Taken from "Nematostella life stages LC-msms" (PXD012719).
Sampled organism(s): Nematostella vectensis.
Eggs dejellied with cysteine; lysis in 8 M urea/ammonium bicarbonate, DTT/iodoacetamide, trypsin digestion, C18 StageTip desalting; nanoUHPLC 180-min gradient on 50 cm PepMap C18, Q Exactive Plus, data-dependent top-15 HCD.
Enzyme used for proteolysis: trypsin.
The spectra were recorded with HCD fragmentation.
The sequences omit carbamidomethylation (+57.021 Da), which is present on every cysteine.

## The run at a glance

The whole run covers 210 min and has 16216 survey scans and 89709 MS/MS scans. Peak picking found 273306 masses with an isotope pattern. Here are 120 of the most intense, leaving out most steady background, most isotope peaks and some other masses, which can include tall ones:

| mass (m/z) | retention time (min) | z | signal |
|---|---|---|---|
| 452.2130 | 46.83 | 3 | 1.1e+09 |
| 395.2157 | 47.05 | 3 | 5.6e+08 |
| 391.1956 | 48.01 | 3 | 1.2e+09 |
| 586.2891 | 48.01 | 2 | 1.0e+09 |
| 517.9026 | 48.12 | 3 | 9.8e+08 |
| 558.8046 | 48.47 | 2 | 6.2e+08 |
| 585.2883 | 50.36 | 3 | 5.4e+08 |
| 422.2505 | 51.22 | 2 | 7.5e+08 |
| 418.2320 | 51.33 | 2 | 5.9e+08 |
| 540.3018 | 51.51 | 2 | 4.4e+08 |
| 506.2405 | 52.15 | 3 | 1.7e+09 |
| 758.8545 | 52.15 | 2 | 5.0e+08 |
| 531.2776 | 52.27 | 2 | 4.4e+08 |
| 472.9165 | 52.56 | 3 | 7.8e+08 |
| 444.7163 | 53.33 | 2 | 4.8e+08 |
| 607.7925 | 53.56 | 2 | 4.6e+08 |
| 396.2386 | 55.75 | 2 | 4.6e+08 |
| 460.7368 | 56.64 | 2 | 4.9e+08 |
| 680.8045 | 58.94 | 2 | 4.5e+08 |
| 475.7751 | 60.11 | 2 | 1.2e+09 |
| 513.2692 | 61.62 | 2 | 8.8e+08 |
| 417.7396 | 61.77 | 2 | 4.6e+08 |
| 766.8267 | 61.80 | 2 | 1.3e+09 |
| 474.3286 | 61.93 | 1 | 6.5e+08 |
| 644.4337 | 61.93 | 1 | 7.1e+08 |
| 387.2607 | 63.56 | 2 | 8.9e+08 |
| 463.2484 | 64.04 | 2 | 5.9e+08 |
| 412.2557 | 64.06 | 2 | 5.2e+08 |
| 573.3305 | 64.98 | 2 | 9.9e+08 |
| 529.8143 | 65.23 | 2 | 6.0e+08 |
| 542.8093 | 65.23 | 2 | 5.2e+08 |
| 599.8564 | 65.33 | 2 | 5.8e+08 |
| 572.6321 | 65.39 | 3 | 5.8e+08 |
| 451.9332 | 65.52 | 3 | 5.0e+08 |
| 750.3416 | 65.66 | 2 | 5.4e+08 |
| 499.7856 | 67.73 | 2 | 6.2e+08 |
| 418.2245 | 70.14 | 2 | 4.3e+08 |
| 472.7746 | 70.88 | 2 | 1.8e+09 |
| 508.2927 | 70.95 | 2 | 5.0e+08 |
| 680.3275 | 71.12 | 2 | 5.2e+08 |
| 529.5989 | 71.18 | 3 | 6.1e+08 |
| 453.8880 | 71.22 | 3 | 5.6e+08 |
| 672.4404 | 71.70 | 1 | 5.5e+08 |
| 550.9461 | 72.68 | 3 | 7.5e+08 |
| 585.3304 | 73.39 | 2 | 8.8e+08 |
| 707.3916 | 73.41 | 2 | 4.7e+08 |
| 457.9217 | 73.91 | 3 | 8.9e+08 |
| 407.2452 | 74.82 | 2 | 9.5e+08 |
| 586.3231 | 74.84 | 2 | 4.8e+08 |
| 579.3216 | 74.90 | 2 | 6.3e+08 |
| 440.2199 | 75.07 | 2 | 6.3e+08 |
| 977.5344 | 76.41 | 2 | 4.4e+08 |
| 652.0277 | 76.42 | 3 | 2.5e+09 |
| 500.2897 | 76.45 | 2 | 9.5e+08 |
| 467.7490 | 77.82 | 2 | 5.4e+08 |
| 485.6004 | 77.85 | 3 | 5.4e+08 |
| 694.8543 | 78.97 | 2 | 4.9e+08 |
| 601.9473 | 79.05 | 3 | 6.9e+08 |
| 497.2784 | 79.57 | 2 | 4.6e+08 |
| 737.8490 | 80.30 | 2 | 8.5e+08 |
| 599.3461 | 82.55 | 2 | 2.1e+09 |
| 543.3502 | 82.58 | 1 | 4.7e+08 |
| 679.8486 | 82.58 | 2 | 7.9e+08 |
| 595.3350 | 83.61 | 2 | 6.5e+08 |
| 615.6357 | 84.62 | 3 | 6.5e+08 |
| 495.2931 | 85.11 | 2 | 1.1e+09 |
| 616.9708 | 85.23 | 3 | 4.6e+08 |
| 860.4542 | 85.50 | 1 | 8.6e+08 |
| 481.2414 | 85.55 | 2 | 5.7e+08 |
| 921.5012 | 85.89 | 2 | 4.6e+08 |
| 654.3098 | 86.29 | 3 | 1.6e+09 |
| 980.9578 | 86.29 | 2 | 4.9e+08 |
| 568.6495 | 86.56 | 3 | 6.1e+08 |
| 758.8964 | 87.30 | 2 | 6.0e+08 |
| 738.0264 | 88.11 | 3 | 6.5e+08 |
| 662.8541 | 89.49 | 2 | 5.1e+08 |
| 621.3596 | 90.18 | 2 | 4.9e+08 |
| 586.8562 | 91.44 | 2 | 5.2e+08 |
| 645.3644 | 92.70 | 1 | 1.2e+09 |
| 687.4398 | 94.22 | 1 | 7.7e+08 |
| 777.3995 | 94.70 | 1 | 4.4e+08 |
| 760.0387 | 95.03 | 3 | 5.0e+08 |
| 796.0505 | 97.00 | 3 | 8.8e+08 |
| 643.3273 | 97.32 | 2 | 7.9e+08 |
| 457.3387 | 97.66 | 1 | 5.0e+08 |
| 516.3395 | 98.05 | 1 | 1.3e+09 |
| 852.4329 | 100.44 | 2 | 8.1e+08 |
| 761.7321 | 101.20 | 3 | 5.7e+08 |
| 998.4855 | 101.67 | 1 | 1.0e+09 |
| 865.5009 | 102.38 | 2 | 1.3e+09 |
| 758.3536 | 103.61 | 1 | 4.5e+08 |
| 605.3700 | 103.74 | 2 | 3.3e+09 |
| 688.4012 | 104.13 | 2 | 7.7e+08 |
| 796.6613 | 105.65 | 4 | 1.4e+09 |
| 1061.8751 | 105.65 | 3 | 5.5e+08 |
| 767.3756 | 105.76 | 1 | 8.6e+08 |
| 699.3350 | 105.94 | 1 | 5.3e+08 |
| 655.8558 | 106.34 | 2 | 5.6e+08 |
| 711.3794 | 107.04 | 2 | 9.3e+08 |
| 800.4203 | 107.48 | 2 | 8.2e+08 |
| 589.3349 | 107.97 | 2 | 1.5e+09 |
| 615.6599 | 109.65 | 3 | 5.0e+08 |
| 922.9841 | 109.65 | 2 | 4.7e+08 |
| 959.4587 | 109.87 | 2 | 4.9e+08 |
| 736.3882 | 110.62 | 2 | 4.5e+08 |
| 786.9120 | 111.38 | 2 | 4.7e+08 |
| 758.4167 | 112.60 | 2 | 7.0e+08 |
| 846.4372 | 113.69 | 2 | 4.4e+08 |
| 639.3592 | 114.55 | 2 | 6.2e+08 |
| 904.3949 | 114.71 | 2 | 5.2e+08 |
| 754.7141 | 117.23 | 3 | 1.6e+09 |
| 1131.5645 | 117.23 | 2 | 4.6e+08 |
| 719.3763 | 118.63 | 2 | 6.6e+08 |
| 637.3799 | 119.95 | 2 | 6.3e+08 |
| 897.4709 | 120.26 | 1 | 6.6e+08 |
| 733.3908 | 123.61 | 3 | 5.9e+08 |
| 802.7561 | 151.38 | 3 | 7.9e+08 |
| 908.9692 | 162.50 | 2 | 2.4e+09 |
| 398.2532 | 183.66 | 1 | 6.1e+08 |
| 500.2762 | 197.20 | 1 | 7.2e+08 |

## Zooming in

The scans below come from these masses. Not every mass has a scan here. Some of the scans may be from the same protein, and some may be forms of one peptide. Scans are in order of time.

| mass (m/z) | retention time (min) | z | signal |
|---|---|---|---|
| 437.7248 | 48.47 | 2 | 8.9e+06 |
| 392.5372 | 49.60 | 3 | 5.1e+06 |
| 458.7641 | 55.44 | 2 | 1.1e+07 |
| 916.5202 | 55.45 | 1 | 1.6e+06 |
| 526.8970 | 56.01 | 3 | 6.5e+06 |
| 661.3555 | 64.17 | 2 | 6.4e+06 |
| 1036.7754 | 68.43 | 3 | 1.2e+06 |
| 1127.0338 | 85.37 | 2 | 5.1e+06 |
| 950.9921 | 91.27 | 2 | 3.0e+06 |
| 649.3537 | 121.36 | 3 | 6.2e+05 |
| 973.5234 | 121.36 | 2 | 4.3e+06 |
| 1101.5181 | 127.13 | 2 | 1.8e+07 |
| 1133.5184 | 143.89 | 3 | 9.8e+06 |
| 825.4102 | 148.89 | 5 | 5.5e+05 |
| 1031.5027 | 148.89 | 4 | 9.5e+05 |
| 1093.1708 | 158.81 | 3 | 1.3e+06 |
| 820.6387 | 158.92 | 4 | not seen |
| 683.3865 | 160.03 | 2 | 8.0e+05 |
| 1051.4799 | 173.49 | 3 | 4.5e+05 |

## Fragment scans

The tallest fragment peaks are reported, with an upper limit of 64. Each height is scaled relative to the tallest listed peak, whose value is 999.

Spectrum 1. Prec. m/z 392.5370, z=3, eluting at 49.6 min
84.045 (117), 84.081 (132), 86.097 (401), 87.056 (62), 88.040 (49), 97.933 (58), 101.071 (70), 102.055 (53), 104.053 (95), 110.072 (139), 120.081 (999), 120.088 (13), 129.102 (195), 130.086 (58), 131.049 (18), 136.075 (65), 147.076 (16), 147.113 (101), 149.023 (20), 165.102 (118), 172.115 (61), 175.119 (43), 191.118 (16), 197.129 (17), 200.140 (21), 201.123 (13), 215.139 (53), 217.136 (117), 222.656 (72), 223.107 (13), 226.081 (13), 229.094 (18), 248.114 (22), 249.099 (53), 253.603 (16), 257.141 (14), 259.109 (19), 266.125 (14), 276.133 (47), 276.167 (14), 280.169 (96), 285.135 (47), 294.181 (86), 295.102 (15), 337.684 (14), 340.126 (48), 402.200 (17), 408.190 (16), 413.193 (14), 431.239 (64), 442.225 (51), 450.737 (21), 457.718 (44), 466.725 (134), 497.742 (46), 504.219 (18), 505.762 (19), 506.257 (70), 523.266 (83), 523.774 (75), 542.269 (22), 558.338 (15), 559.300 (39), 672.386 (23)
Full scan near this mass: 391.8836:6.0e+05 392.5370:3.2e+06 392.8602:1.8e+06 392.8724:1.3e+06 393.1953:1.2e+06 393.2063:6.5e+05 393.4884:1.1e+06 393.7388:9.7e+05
Peak annotations: 147.113 -> y(1) +K | 294.181 -> y(2) +F | 431.239 -> y(3) +H | 559.300 -> y(4) +Q | 672.386 -> y(5) +I | 450.737 -> y(7)^2 +NN | 276.133 -> b(2) +FQ | 504.219 -> b(4) +NN | 129.102 -> y(1)-H2O | 130.086 -> y(1)-NH3 | 542.269 -> y(4)-NH3 | 442.225 -> y(7)-NH3^2 | 506.257 -> y(8)-NH3^2 | 259.109 -> b(2)-NH3 | 229.094 -> int. NN | 257.141 -> int. HF-CO | 266.125 -> int. QH | 285.135 -> int. HF | 413.193 -> int. QHF | 84.045 -> imm Q-NH3 | 84.081 -> imm K-NH3 | 86.097 -> imm L/I | 87.056 -> imm N | 101.071 -> imm Q | 110.072 -> imm H | 120.081 -> imm F
Assignment: FQNNIQHFK
Confidence: firm
Source protein: SH3 domain-containing protein (NEMVEDRAFT_v1g195585, A7T2F6)

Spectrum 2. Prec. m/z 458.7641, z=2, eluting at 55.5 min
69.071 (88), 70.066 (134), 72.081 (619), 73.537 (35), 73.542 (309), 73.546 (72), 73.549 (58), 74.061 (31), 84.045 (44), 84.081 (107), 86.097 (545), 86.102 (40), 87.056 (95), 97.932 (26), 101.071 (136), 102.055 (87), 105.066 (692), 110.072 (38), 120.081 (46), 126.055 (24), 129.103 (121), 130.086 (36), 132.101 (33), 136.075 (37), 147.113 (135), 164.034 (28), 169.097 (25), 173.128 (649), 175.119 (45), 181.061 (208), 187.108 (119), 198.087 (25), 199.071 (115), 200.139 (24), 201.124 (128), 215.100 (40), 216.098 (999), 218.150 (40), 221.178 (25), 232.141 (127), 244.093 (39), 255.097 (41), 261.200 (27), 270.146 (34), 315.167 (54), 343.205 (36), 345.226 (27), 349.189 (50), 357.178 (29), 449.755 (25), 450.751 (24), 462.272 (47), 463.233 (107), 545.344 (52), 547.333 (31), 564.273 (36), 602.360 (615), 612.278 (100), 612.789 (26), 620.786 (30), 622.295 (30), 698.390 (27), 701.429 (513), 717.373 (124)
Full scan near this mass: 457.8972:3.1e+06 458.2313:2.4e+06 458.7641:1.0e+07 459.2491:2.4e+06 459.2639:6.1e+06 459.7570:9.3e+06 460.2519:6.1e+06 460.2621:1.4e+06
Peak annotations: 175.119 -> y(1) +R | 232.141 -> y(2) +G | 345.226 -> y(3) +I | 545.344 -> y(5) +SI | 602.360 -> y(6) +G | 701.429 -> y(7) +V | 216.098 -> b(2) +SQ | 315.167 -> b(3) +V | 198.087 -> b(2)-H2O | 199.071 -> b(2)-NH3 | 449.755 -> parent-H2O^2 | 173.128 -> int. SI-CO | 201.124 -> int. SI | 72.081 -> imm V | 84.045 -> imm Q-NH3 | 86.097 -> imm L/I | 101.071 -> imm Q
Assignment: SQVGSIIGR
Confidence: firm
Source protein: K Homology domain-containing protein (NEMVEDRAFT_v1g170326, A7SGC0)

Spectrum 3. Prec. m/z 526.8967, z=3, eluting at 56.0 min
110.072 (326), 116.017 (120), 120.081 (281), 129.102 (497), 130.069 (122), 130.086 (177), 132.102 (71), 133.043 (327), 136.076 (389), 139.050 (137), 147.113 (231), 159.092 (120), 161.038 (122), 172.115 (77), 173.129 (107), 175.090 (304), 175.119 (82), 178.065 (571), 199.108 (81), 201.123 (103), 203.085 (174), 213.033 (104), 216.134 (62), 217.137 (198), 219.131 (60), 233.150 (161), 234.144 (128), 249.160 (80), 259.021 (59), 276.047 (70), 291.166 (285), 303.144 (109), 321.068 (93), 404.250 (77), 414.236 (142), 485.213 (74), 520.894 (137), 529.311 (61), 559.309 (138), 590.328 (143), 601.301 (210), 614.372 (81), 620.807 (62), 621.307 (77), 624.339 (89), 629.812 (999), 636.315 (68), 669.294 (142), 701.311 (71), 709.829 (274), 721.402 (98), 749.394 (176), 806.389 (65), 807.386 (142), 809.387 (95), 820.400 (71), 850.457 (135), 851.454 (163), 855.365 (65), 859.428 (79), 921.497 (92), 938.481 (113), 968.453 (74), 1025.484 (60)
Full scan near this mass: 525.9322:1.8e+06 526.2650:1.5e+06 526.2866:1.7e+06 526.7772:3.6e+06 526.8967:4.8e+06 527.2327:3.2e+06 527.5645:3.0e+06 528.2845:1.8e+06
Peak annotations: 147.113 -> y(1) +K | 234.144 -> y(2) +S | 291.166 -> y(3) +G | 404.250 -> y(4) +L | 590.328 -> y(5) +W | 859.428 -> y(8) +PGD | 601.301 -> y(11)^2 +GER | 629.812 -> y(12)^2 +G | 709.829 -> y(13)^2 +C | 321.068 -> b(2) +CC | 129.102 -> y(1)-H2O | 130.086 -> y(1)-NH3 | 216.134 -> y(2)-H2O | 620.807 -> y(12)-H2O^2 | 701.311 -> y(13)-NH3^2 | 133.043 -> a(1) | 520.894 -> parent-H2O^3 | 159.092 -> imm W | 621.307 -> y(12)-H2O^2 iso1
Assignment: CCGGERPGDWLGSK
Confidence: firm
Source protein: Tetraspanin (NEMVEDRAFT_v1g171463, A7SK25)

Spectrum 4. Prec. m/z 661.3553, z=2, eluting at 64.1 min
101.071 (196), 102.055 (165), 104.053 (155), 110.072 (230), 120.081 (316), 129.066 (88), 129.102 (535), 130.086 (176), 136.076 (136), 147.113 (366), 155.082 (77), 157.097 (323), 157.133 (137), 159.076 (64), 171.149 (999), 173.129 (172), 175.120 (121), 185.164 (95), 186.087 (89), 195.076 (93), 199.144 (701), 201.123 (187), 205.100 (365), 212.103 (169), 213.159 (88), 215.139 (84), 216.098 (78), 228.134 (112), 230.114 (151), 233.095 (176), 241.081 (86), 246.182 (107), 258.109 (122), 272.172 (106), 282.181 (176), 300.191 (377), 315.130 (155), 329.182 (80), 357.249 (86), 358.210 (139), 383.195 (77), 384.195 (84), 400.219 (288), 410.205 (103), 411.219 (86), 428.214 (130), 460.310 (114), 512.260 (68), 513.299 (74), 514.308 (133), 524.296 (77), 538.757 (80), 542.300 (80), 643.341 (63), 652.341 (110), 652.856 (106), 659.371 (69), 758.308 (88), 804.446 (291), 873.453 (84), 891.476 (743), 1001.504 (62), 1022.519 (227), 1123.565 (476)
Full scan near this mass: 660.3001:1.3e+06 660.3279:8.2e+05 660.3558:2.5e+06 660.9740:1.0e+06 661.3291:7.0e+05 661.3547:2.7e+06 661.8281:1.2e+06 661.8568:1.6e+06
Peak annotations: 147.113 -> y(1) +K | 246.182 -> y(2) +V | 460.310 -> y(4) +TI | 804.446 -> y(8) | 891.476 -> y(9) +S | 1022.519 -> y(10) +M | 1123.565 -> y(11) +T | 199.144 -> b(2) +VV | 300.191 -> b(3) +T | 129.102 -> y(1)-H2O | 130.086 -> y(1)-NH3 | 282.181 -> b(3)-H2O | 171.149 -> a(2) | 159.076 -> int. SA | 173.129 -> int. VT-CO | 185.164 -> int. IV-CO | 201.123 -> int. VT | 205.100 -> int. TM-CO | 213.159 -> int. IV | 215.139 -> int. TI | 216.098 -> int. GSA | 233.095 -> int. TM | 102.055 -> imm E | 104.053 -> imm M
Assignment: VVTMSGSAETIVK
Confidence: firm
Source protein: K Homology domain-containing protein (NEMVEDRAFT_v1g170326, A7SGC0)

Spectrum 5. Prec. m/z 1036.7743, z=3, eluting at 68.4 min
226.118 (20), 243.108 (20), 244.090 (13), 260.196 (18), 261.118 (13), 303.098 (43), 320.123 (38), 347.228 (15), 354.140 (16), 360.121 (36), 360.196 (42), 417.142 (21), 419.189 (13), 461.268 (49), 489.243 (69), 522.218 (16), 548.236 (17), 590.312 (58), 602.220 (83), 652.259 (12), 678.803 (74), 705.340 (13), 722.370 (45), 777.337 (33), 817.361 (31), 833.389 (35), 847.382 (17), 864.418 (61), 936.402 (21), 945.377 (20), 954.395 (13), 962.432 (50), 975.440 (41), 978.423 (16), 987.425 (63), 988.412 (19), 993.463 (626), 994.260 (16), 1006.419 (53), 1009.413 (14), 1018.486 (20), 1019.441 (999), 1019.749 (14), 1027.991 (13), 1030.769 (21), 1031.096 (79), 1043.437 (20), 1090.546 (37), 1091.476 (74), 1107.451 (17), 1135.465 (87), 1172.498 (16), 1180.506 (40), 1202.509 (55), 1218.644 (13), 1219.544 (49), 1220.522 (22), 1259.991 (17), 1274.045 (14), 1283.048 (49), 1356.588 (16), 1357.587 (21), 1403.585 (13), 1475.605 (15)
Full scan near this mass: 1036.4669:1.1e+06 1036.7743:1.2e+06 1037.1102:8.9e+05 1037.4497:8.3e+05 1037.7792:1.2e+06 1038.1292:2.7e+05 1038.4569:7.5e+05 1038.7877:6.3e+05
Peak annotations: 260.196 -> y(2) +LK | 347.228 -> y(3) +S | 461.268 -> y(5) +GG | 590.312 -> y(6) +E | 705.340 -> y(7) +D | 833.389 -> y(8) +Q | 962.432 -> y(9) +E | 1091.476 -> y(10) +E | 1219.544 -> y(11) +Q | 1356.588 -> y(12) +H | 678.803 -> y(12)^2 | 817.361 -> y(14)^2 +NY | 987.425 -> y(17)^2 +PQD | 1180.506 -> y(20)^2 +KEE | 1403.585 -> y(25)^2 | 303.098 -> b(2) +[Acetyl]-ME | 360.121 -> b(3) +G | 417.142 -> b(4) +G | 602.220 -> b(6) +QG | 1006.419 -> b(9) +FKE | 1135.465 -> b(10) +E | 1475.605 -> b(13) +PQD | 945.377 -> b(16)^2 +NYH | 1009.413 -> b(17)^2 +Q | 1202.509 -> b(20)^2 +EEQ | 1259.991 -> b(21)^2 +D | 978.423 -> y(17)-H2O^2 | 1043.437 -> y(18)-NH3^2 | 1107.451 -> y(19)-H2O^2 | 1274.045 -> y(22)-NH3^2 | 988.412 -> b(9)-H2O | 936.402 -> b(16)-H2O^2 | 1030.769 -> parent-H2O^3 | 1031.096 -> parent-NH3^3 | 243.108 -> int. GGQ | 244.090 -> int. EGG | 1357.587 -> y(12) iso1
Assignment: [Acetyl]-MEGGQGFKEEPQDNYHQEEQDEGGSLK
Confidence: firm
Source protein: K Homology domain-containing protein (NEMVEDRAFT_v1g170326, A7SGC0)

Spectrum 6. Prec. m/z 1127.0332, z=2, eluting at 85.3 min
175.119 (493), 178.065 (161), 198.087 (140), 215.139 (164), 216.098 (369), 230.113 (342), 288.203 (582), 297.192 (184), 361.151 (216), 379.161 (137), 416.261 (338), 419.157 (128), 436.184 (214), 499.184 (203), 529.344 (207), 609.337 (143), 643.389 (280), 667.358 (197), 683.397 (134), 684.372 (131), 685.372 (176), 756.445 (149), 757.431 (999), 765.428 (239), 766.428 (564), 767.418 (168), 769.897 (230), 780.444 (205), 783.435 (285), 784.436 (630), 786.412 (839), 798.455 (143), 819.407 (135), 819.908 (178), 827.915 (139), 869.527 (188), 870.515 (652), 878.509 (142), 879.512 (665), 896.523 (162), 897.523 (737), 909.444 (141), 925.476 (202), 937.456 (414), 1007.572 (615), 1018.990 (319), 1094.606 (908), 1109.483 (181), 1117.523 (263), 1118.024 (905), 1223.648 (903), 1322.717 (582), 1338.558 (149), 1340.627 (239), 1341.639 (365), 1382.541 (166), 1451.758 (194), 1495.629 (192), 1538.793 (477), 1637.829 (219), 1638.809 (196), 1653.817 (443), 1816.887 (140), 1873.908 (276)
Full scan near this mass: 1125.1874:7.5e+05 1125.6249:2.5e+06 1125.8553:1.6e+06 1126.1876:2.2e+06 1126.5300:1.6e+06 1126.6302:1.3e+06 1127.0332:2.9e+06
Peak annotations: 175.119 -> y(1) +R | 288.203 -> y(2) +I | 416.261 -> y(3) +Q | 529.344 -> y(4) +L | 643.389 -> y(5) +N | 757.431 -> y(6) +N | 870.515 -> y(7) +I | 1007.572 -> y(8) +H | 1094.606 -> y(9) +S | 1223.648 -> y(10) +E | 1322.717 -> y(11) +V | 1451.758 -> y(12) +E | 1538.793 -> y(13) +S | 769.897 -> y(13)^2 | 1653.817 -> y(14) +D | 1816.887 -> y(15) +Y | 1873.908 -> y(16) +G | 937.456 -> y(16)^2 | 1018.990 -> y(17)^2 +Y | 216.098 -> b(2) +NT | 379.161 -> b(3) +Y | 436.184 -> b(4) +G | 1382.541 -> b(12) | 1495.629 -> b(13) +I | 198.087 -> b(2)-H2O | 361.151 -> b(3)-H2O | 419.157 -> b(4)-NH3 | 1117.523 -> parent-H2O^2 | 1118.024 -> parent-NH3^2 | 499.184 -> int. YGYD
Assignment: NTYGYDSEVESHINNLQIR via the M+1 peak
Confidence: firm
Source protein: Tetraspanin (NEMVEDRAFT_v1g171463, A7SK25)

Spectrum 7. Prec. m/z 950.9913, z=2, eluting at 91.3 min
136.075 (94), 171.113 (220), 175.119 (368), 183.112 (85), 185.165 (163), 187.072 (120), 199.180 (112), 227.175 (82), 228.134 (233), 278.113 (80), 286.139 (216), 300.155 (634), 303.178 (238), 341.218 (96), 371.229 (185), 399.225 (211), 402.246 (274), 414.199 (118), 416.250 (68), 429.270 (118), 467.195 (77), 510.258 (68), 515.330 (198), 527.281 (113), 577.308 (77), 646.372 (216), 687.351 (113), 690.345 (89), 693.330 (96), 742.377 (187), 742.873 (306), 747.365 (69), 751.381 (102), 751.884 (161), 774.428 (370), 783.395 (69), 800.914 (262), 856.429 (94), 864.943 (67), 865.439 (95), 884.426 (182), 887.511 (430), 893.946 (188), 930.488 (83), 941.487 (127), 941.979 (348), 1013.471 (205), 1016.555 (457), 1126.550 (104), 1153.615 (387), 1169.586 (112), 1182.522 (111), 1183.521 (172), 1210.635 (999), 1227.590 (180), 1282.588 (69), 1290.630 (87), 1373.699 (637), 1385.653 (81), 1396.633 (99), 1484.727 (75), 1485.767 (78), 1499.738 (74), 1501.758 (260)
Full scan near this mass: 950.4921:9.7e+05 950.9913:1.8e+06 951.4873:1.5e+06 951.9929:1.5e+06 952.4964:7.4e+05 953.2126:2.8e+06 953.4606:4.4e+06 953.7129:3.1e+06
Peak annotations: 175.119 -> y(1) +R | 303.178 -> y(2) +Q | 402.246 -> y(3) +V | 515.330 -> y(4) +L | 646.372 -> y(5) +M | 774.428 -> y(6) +Q | 887.511 -> y(7) +I | 1016.555 -> y(8) +E | 1153.615 -> y(9) +H | 577.308 -> y(9)^2 | 1210.635 -> y(10) +G | 1373.699 -> y(11) +Y | 687.351 -> y(11)^2 | 1501.758 -> y(12) +Q | 751.381 -> y(12)^2 | 800.914 -> y(13)^2 +V | 865.439 -> y(14)^2 +E | 893.946 -> y(15)^2 +G | 171.113 -> b(2) +IG | 300.155 -> b(3) +E | 399.225 -> b(4) +V | 527.281 -> b(5) +Q | 690.345 -> b(6) +Y | 747.365 -> b(7) +G | 884.426 -> b(8) +H | 1013.471 -> b(9) +E | 1126.550 -> b(10) +I | 1385.653 -> b(12) +QM | 693.330 -> b(12)^2 | 1484.727 -> y(12)-NH3 | 742.377 -> y(12)-H2O^2 | 742.873 -> y(12)-NH3^2 | 856.429 -> y(14)-H2O^2 | 510.258 -> b(5)-NH3 | 371.229 -> a(4) | 941.487 -> parent-H2O^2 | 941.979 -> parent-NH3^2 | 187.072 -> int. GE | 228.134 -> int. VQ | 286.139 -> int. GEV | 341.218 -> int. LVQ | 414.199 -> int. GEVQ | 136.075 -> imm Y | 751.884 -> y(12)^2 iso1
Assignment: IGEVQYGHEIQMLVQR via the M+1 peak
Confidence: firm
Source protein: K Homology domain-containing protein (NEMVEDRAFT_v1g170326, A7SGC0)

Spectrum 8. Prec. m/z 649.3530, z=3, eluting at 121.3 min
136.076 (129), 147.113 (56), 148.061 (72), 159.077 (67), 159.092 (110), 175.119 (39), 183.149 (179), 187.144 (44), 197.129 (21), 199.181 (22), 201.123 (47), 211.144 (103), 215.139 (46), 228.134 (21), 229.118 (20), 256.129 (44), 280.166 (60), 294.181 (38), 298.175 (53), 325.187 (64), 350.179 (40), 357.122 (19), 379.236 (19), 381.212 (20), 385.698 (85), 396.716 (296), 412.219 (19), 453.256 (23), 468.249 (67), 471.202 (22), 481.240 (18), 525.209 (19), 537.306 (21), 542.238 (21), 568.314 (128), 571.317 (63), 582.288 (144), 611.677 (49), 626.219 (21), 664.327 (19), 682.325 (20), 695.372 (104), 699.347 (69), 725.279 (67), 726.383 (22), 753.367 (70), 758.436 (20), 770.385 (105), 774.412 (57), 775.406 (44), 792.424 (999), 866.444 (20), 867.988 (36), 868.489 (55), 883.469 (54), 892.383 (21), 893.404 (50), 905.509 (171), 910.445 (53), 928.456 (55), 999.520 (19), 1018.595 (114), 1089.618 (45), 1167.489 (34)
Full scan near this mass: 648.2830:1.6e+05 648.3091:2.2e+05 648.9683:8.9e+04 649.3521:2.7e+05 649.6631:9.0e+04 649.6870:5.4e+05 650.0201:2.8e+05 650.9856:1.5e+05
Peak annotations: 147.113 -> y(1) +K | 294.181 -> y(2) +F | 381.212 -> y(3) +S | 468.249 -> y(4) +S | 582.288 -> y(5) +N | 695.372 -> y(6) +L | 792.424 -> y(7) +P | 396.716 -> y(7)^2 | 905.509 -> y(8) +L | 453.256 -> y(8)^2 | 1018.595 -> y(9) +L | 159.077 -> b(2) +SA | 256.129 -> b(3) +P | 726.383 -> b(8) | 928.456 -> b(10) +MA | 774.412 -> y(7)-H2O | 775.406 -> y(7)-NH3 | 537.306 -> b(6)-H2O | 910.445 -> b(10)-H2O | 228.134 -> a(3) | 183.149 -> int. PL-CO | 201.123 -> int. LS | 211.144 -> int. PL | 280.166 -> int. PLS-H2O | 298.175 -> int. PLS | 325.187 -> int. PLN | 412.219 -> int. PLNS
Assignment: SAPLSVGNMALLPLNSSFK
Confidence: firm
Source protein: Actin-related protein 2/3 complex subunit 3 (NEMVEDRAFT_v1g235176, A7SA67)

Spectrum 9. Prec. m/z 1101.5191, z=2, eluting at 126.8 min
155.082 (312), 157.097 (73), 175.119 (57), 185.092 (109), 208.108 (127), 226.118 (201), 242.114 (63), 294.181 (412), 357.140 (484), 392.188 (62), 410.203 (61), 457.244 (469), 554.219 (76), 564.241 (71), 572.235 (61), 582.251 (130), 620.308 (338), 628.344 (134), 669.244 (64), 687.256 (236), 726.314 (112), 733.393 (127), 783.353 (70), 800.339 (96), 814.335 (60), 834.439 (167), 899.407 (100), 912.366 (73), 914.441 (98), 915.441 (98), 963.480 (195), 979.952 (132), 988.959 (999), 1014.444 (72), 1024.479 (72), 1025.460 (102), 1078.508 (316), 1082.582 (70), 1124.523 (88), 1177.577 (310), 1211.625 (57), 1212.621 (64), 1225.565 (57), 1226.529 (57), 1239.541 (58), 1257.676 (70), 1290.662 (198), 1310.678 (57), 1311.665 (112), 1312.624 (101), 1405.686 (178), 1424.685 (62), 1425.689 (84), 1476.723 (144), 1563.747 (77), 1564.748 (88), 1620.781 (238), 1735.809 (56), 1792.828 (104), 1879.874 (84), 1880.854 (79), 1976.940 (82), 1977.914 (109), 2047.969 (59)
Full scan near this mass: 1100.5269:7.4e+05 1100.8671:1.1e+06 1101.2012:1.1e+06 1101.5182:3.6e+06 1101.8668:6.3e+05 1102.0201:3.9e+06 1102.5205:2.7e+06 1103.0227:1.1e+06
Peak annotations: 294.181 -> y(2) +FK | 457.244 -> y(3) +Y | 620.308 -> y(4) +Y | 733.393 -> y(5) +L | 834.439 -> y(6) +T | 963.480 -> y(7) +E | 1078.508 -> y(8) +D | 1177.577 -> y(9) +V | 1290.662 -> y(10) +I | 1405.686 -> y(11) +D | 1476.723 -> y(12) +A | 1563.747 -> y(13) +S | 1620.781 -> y(14) +G | 1735.809 -> y(15) +D | 1792.828 -> y(16) +G | 1879.874 -> y(17) +S | 988.959 -> y(18)^2 +P | 1024.479 -> y(19)^2 +A | 155.082 -> b(2) +GP | 226.118 -> b(3) +A | 410.203 -> b(5) +PS | 582.251 -> b(7) +GD | 912.366 -> b(11) | 1025.460 -> b(12) +I | 1124.523 -> b(13) +V | 1239.541 -> b(14) +D | 979.952 -> y(18)-H2O^2 | 208.108 -> b(3)-H2O | 392.188 -> b(5)-H2O | 564.241 -> b(7)-H2O | 157.097 -> int. PS-CO | 185.092 -> int. PS | 242.114 -> int. PSG | 357.140 -> int. PSGD | 1564.748 -> y(13) iso1
Assignment: GPAPSGDGSADIVDETLYYFK
Confidence: firm
Source protein: Actin-related protein 2/3 complex subunit 3 (NEMVEDRAFT_v1g235176, A7SA67)

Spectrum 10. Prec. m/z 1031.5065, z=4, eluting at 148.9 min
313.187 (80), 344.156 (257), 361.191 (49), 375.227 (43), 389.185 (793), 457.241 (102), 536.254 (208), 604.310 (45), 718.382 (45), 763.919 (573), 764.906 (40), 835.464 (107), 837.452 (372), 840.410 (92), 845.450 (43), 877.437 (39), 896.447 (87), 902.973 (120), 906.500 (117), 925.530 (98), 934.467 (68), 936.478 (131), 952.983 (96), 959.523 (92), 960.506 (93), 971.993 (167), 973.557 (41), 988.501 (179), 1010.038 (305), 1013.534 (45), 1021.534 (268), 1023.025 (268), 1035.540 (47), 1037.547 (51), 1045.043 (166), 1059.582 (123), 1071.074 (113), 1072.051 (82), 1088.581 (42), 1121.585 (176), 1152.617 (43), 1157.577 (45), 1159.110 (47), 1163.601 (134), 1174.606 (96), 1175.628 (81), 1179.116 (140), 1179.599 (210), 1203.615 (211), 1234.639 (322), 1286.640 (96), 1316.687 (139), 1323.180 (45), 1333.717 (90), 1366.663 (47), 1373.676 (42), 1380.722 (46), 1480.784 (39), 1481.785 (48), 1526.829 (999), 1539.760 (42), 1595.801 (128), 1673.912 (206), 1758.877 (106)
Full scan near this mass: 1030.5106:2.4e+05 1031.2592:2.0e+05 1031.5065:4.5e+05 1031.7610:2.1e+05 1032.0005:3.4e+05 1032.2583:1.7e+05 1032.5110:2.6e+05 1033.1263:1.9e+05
Peak annotations: 835.464 -> y(7) | 906.500 -> y(8) +A | 1035.540 -> y(9) +E | 1163.601 -> y(10) +Q | 1234.639 -> y(11) +A | 1333.717 -> y(12) +V | 1480.784 -> y(13) +F | 1595.801 -> y(14) +D | 1758.877 -> y(15) +Y | 936.478 -> y(16)^2 +L | 971.993 -> y(17)^2 +A | 1021.534 -> y(18)^2 +V | 1071.074 -> y(19)^2 +V | 1121.585 -> y(20)^2 +T | 1179.116 -> y(21)^2 +D | 1286.640 -> y(23)^2 +SQ | 1366.663 -> y(24)^2 +C | 344.156 -> b(3) +SQQ | 457.241 -> b(4) +I | 604.310 -> b(5) +F | 960.506 -> b(8) +LKD | 1059.582 -> b(9) +V | 1174.606 -> b(10) +D | 1316.687 -> y(12)-NH3 | 1157.577 -> b(10)-NH3 | 1373.676 -> b(12)-NH3 | 1481.785 -> y(13) iso1
Assignment: SQQIFLKDVDSECSQDTVVALYDFVAQEAGELNFKK via the M+1 peak
Confidence: firm
Source protein: SH3 domain-containing protein (NEMVEDRAFT_v1g195585, A7T2F6)

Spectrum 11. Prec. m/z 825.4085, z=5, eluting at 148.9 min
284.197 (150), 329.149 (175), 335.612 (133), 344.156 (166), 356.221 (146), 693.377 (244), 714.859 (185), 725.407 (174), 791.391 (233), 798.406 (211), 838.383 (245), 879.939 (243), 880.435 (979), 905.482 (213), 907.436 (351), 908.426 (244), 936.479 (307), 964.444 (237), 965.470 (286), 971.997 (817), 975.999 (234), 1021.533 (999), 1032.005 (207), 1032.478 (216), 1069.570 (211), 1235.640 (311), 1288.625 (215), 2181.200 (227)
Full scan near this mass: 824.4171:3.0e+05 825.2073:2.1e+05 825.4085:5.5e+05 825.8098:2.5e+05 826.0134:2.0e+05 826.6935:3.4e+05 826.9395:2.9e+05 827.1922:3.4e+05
Peak annotations: 798.406 -> y(14)^2 | 879.939 -> y(15)^2 +Y | 936.479 -> y(16)^2 +L | 971.997 -> y(17)^2 +A | 1021.533 -> y(18)^2 +V | 344.156 -> b(3) +SQQ | 284.197 -> int. VAL | 880.435 -> y(15)^2 iso1
Assignment: SQQIFLKDVDSECSQDTVVALYDFVAQEAGELNFKK via the M+1 peak
Confidence: tentative
Source protein: SH3 domain-containing protein (NEMVEDRAFT_v1g195585, A7T2F6), if the peptide is right

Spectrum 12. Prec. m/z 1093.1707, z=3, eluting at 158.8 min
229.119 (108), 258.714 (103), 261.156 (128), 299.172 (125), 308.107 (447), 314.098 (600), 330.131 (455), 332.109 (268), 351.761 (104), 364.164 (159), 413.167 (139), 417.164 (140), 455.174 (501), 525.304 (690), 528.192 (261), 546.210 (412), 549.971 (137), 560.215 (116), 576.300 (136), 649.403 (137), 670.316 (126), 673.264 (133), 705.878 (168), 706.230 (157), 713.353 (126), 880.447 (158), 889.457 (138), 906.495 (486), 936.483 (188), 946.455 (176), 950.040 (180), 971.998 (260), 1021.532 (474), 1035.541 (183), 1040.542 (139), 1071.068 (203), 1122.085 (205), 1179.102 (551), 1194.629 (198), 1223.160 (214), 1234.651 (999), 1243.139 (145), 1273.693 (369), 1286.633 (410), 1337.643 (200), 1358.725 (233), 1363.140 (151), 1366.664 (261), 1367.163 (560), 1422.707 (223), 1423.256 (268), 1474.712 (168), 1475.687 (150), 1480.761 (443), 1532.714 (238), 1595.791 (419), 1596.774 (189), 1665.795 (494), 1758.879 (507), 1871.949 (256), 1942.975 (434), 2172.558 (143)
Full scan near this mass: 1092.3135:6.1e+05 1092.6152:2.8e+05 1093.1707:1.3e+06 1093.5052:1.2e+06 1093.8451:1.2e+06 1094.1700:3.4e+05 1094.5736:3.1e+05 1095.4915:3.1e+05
Peak annotations: 649.403 -> y(5) | 906.495 -> y(8) +AGE | 1035.541 -> y(9) +E | 1234.651 -> y(11) +AQ | 1480.761 -> y(13) +FV | 1595.791 -> y(14) +D | 1758.879 -> y(15) +Y | 1871.949 -> y(16) +L | 936.483 -> y(16)^2 | 1942.975 -> y(17) +A | 971.998 -> y(17)^2 | 1021.532 -> y(18)^2 +V | 1071.068 -> y(19)^2 +V | 1179.102 -> y(21)^2 +DT | 1243.139 -> y(22)^2 +Q | 1286.633 -> y(23)^2 +S | 1366.664 -> y(24)^2 +C | 1474.712 -> y(26)^2 +SE | 330.131 -> b(3) +DVD | 417.164 -> b(4) +S | 546.210 -> b(5) +E | 706.230 -> b(6) +C | 528.192 -> b(5)-H2O | 299.172 -> int. VAQ | 314.098 -> int. DSE-H2O | 332.109 -> int. DSE | 1367.163 -> y(24)^2 iso1
Assignment: DVDSECSQDTVVALYDFVAQEAGELNFKK
Confidence: good
Source protein: SH3 domain-containing protein (NEMVEDRAFT_v1g195585, A7T2F6)

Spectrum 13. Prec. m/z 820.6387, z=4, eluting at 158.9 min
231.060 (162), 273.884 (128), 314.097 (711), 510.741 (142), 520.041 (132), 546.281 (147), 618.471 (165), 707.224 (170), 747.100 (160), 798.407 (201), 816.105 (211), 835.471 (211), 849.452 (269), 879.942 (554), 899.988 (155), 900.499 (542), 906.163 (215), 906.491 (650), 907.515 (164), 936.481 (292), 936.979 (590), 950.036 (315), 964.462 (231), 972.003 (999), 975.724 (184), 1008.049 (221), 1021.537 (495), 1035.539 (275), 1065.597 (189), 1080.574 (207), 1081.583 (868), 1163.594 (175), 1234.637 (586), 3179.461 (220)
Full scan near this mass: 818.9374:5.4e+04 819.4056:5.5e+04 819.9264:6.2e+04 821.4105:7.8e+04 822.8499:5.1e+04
Peak annotations: 835.471 -> y(7) | 906.491 -> y(8) +A | 1035.539 -> y(9) +E | 1163.594 -> y(10) +Q | 1234.637 -> y(11) +A | 798.407 -> y(14)^2 +DFV | 879.942 -> y(15)^2 +Y | 936.481 -> y(16)^2 +L | 972.003 -> y(17)^2 +A | 1021.537 -> y(18)^2 +V | 936.979 -> y(16)^2 iso1
Assignment: DVDSECSQDTVVALYDFVAQEAGELNFKK via the M+2 peak
Confidence: good
Source protein: SH3 domain-containing protein (NEMVEDRAFT_v1g195585, A7T2F6)

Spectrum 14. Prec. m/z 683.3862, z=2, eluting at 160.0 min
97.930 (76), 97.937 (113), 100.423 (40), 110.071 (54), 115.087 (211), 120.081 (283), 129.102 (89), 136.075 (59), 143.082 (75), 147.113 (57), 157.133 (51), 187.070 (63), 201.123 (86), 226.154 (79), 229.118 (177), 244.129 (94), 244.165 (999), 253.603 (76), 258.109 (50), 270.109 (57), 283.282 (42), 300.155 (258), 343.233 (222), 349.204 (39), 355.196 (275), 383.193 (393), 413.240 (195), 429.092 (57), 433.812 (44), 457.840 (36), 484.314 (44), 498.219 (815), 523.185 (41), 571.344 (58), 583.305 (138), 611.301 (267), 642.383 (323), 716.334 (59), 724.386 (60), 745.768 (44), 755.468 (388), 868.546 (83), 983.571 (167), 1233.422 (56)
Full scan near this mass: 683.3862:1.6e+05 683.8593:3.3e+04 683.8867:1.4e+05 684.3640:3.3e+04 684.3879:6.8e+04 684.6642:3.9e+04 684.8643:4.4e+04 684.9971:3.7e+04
Peak annotations: 147.113 -> y(1) +K | 244.165 -> y(2) +P | 343.233 -> y(3) +V | 571.344 -> y(5) +EV | 642.383 -> y(6) +A | 755.468 -> y(7) +L | 868.546 -> y(8) +I | 983.571 -> y(9) +D | 270.109 -> b(3) +[Gln->pyro-Glu]-QSA | 383.193 -> b(4) +L | 498.219 -> b(5) +D | 611.301 -> b(6) +I | 724.386 -> b(7) +L | 129.102 -> y(1)-H2O | 226.154 -> y(2)-H2O | 355.196 -> a(4) | 583.305 -> a(6) | 201.123 -> int. LD-CO | 229.118 -> int. LD | 300.155 -> int. ALD | 413.240 -> int. ALDI
Assignment: [Gln->pyro-Glu]-QSALDILAEVVPK
Confidence: firm
Source protein: K Homology domain-containing protein (NEMVEDRAFT_v1g170326, A7SGC0)

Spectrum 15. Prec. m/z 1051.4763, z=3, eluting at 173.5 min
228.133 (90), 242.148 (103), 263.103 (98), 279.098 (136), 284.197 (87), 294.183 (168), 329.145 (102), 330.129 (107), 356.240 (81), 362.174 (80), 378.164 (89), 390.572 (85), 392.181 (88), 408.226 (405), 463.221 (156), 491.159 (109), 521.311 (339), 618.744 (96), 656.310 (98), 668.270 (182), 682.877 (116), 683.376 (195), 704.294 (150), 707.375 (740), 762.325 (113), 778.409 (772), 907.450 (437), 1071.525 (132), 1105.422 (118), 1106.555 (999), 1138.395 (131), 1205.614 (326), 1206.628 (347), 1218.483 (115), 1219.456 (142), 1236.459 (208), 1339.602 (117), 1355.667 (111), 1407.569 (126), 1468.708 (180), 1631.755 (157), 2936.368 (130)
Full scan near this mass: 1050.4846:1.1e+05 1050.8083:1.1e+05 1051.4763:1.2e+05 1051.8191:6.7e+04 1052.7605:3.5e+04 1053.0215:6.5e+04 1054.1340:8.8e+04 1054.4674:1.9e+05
Peak annotations: 294.183 -> y(2) +FK | 408.226 -> y(3) +N | 521.311 -> y(4) +L | 707.375 -> y(6) +GE | 778.409 -> y(7) +A | 907.450 -> y(8) +E | 1106.555 -> y(10) +AQ | 1205.614 -> y(11) +V | 2936.368 -> y(26) | 330.129 -> b(3) +DVD | 1138.395 -> b(10) | 1407.569 -> b(13) +VVA | 1219.456 -> b(11)-H2O | 228.133 -> int. LN | 263.103 -> int. DF | 279.098 -> int. YD | 284.197 -> int. VAL | 329.145 -> int. AQE | 362.174 -> int. DFV | 392.181 -> int. LYD | 463.221 -> int. ALYD | 1206.628 -> y(11) iso1
Assignment: DVDSECSQ[Deamidated]DTVVALYDFVAQEAGELNFK via the M+2 peak
Confidence: good
Next best: DVDSECSQDTVVALYDFVAQEAGELNFK via the M+3 peak, speculative
Either deamidation, or the instrument picked a heavier isotope.
Source protein: SH3 domain-containing protein (NEMVEDRAFT_v1g195585, A7T2F6)

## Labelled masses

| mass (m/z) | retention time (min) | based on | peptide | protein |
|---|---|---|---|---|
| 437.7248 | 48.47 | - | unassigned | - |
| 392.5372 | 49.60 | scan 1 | FQNNIQHFK | SH3 domain-containing protein (A7T2F6) |
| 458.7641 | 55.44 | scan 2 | SQVGSIIGR | K Homology domain-containing protein (A7SGC0) |
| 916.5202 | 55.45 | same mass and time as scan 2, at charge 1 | SQVGSIIGR | K Homology domain-containing protein (A7SGC0) |
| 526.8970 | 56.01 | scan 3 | CCGGERPGDWLGSK | Tetraspanin (A7SK25) |
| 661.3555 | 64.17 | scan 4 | VVTMSGSAETIVK | K Homology domain-containing protein (A7SGC0) |
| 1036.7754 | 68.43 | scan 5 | [Acetyl]-MEGGQGFKEEPQDNYHQEEQDEGGSLK | K Homology domain-containing protein (A7SGC0) |
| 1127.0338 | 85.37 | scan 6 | NTYGYDSEVESHINNLQIR via the M+1 peak | Tetraspanin (A7SK25) |
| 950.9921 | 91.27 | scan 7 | IGEVQYGHEIQMLVQR via the M+1 peak | K Homology domain-containing protein (A7SGC0) |
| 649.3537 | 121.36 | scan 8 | SAPLSVGNMALLPLNSSFK | Actin-related protein 2/3 complex subunit 3 (A7SA67) |
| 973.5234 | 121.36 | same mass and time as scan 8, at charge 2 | SAPLSVGNMALLPLNSSFK | Actin-related protein 2/3 complex subunit 3 (A7SA67) |
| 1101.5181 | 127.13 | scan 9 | GPAPSGDGSADIVDETLYYFK | Actin-related protein 2/3 complex subunit 3 (A7SA67) |
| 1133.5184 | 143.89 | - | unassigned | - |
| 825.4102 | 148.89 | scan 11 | SQQIFLKDVDSECSQDTVVALYDFVAQEAGELNFKK via the M+1 peak (uncertain) | SH3 domain-containing protein (A7T2F6), if the peptide is right |
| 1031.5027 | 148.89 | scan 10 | SQQIFLKDVDSECSQDTVVALYDFVAQEAGELNFKK via the M+1 peak | SH3 domain-containing protein (A7T2F6) |
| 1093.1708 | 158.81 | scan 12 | DVDSECSQDTVVALYDFVAQEAGELNFKK | SH3 domain-containing protein (A7T2F6) |
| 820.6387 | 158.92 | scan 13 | DVDSECSQDTVVALYDFVAQEAGELNFKK via the M+2 peak | SH3 domain-containing protein (A7T2F6) |
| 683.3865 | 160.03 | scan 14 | [Gln->pyro-Glu]-QSALDILAEVVPK | K Homology domain-containing protein (A7SGC0) |
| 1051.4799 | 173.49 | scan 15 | DVDSECSQ[Deamidated]DTVVALYDFVAQEAGELNFK via the M+2 peak | SH3 domain-containing protein (A7T2F6) |

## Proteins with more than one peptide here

- Scans 1, 10, 12, 13 and 15: 4 peptides of SH3 domain-containing protein (NEMVEDRAFT_v1g195585, A7T2F6). These scans cover residues 2-10 and 44-79 of its 115 residues. Scan 11 may belong here too.
- Scans 2, 4, 5, 7 and 14: 5 peptides of K Homology domain-containing protein (NEMVEDRAFT_v1g170326, A7SGC0). These scans cover residues 1-27, 105-142 and 172-184 of its 419 residues.
- Scans 3 and 6: 2 peptides of Tetraspanin (NEMVEDRAFT_v1g171463, A7SK25). These scans cover residues 129-147 and 150-163 of its 245 residues.
- Scans 8 and 9: 2 peptides of Actin-related protein 2/3 complex subunit 3 (NEMVEDRAFT_v1g235176, A7SA67). These scans cover residues 9-48 of its 176 residues.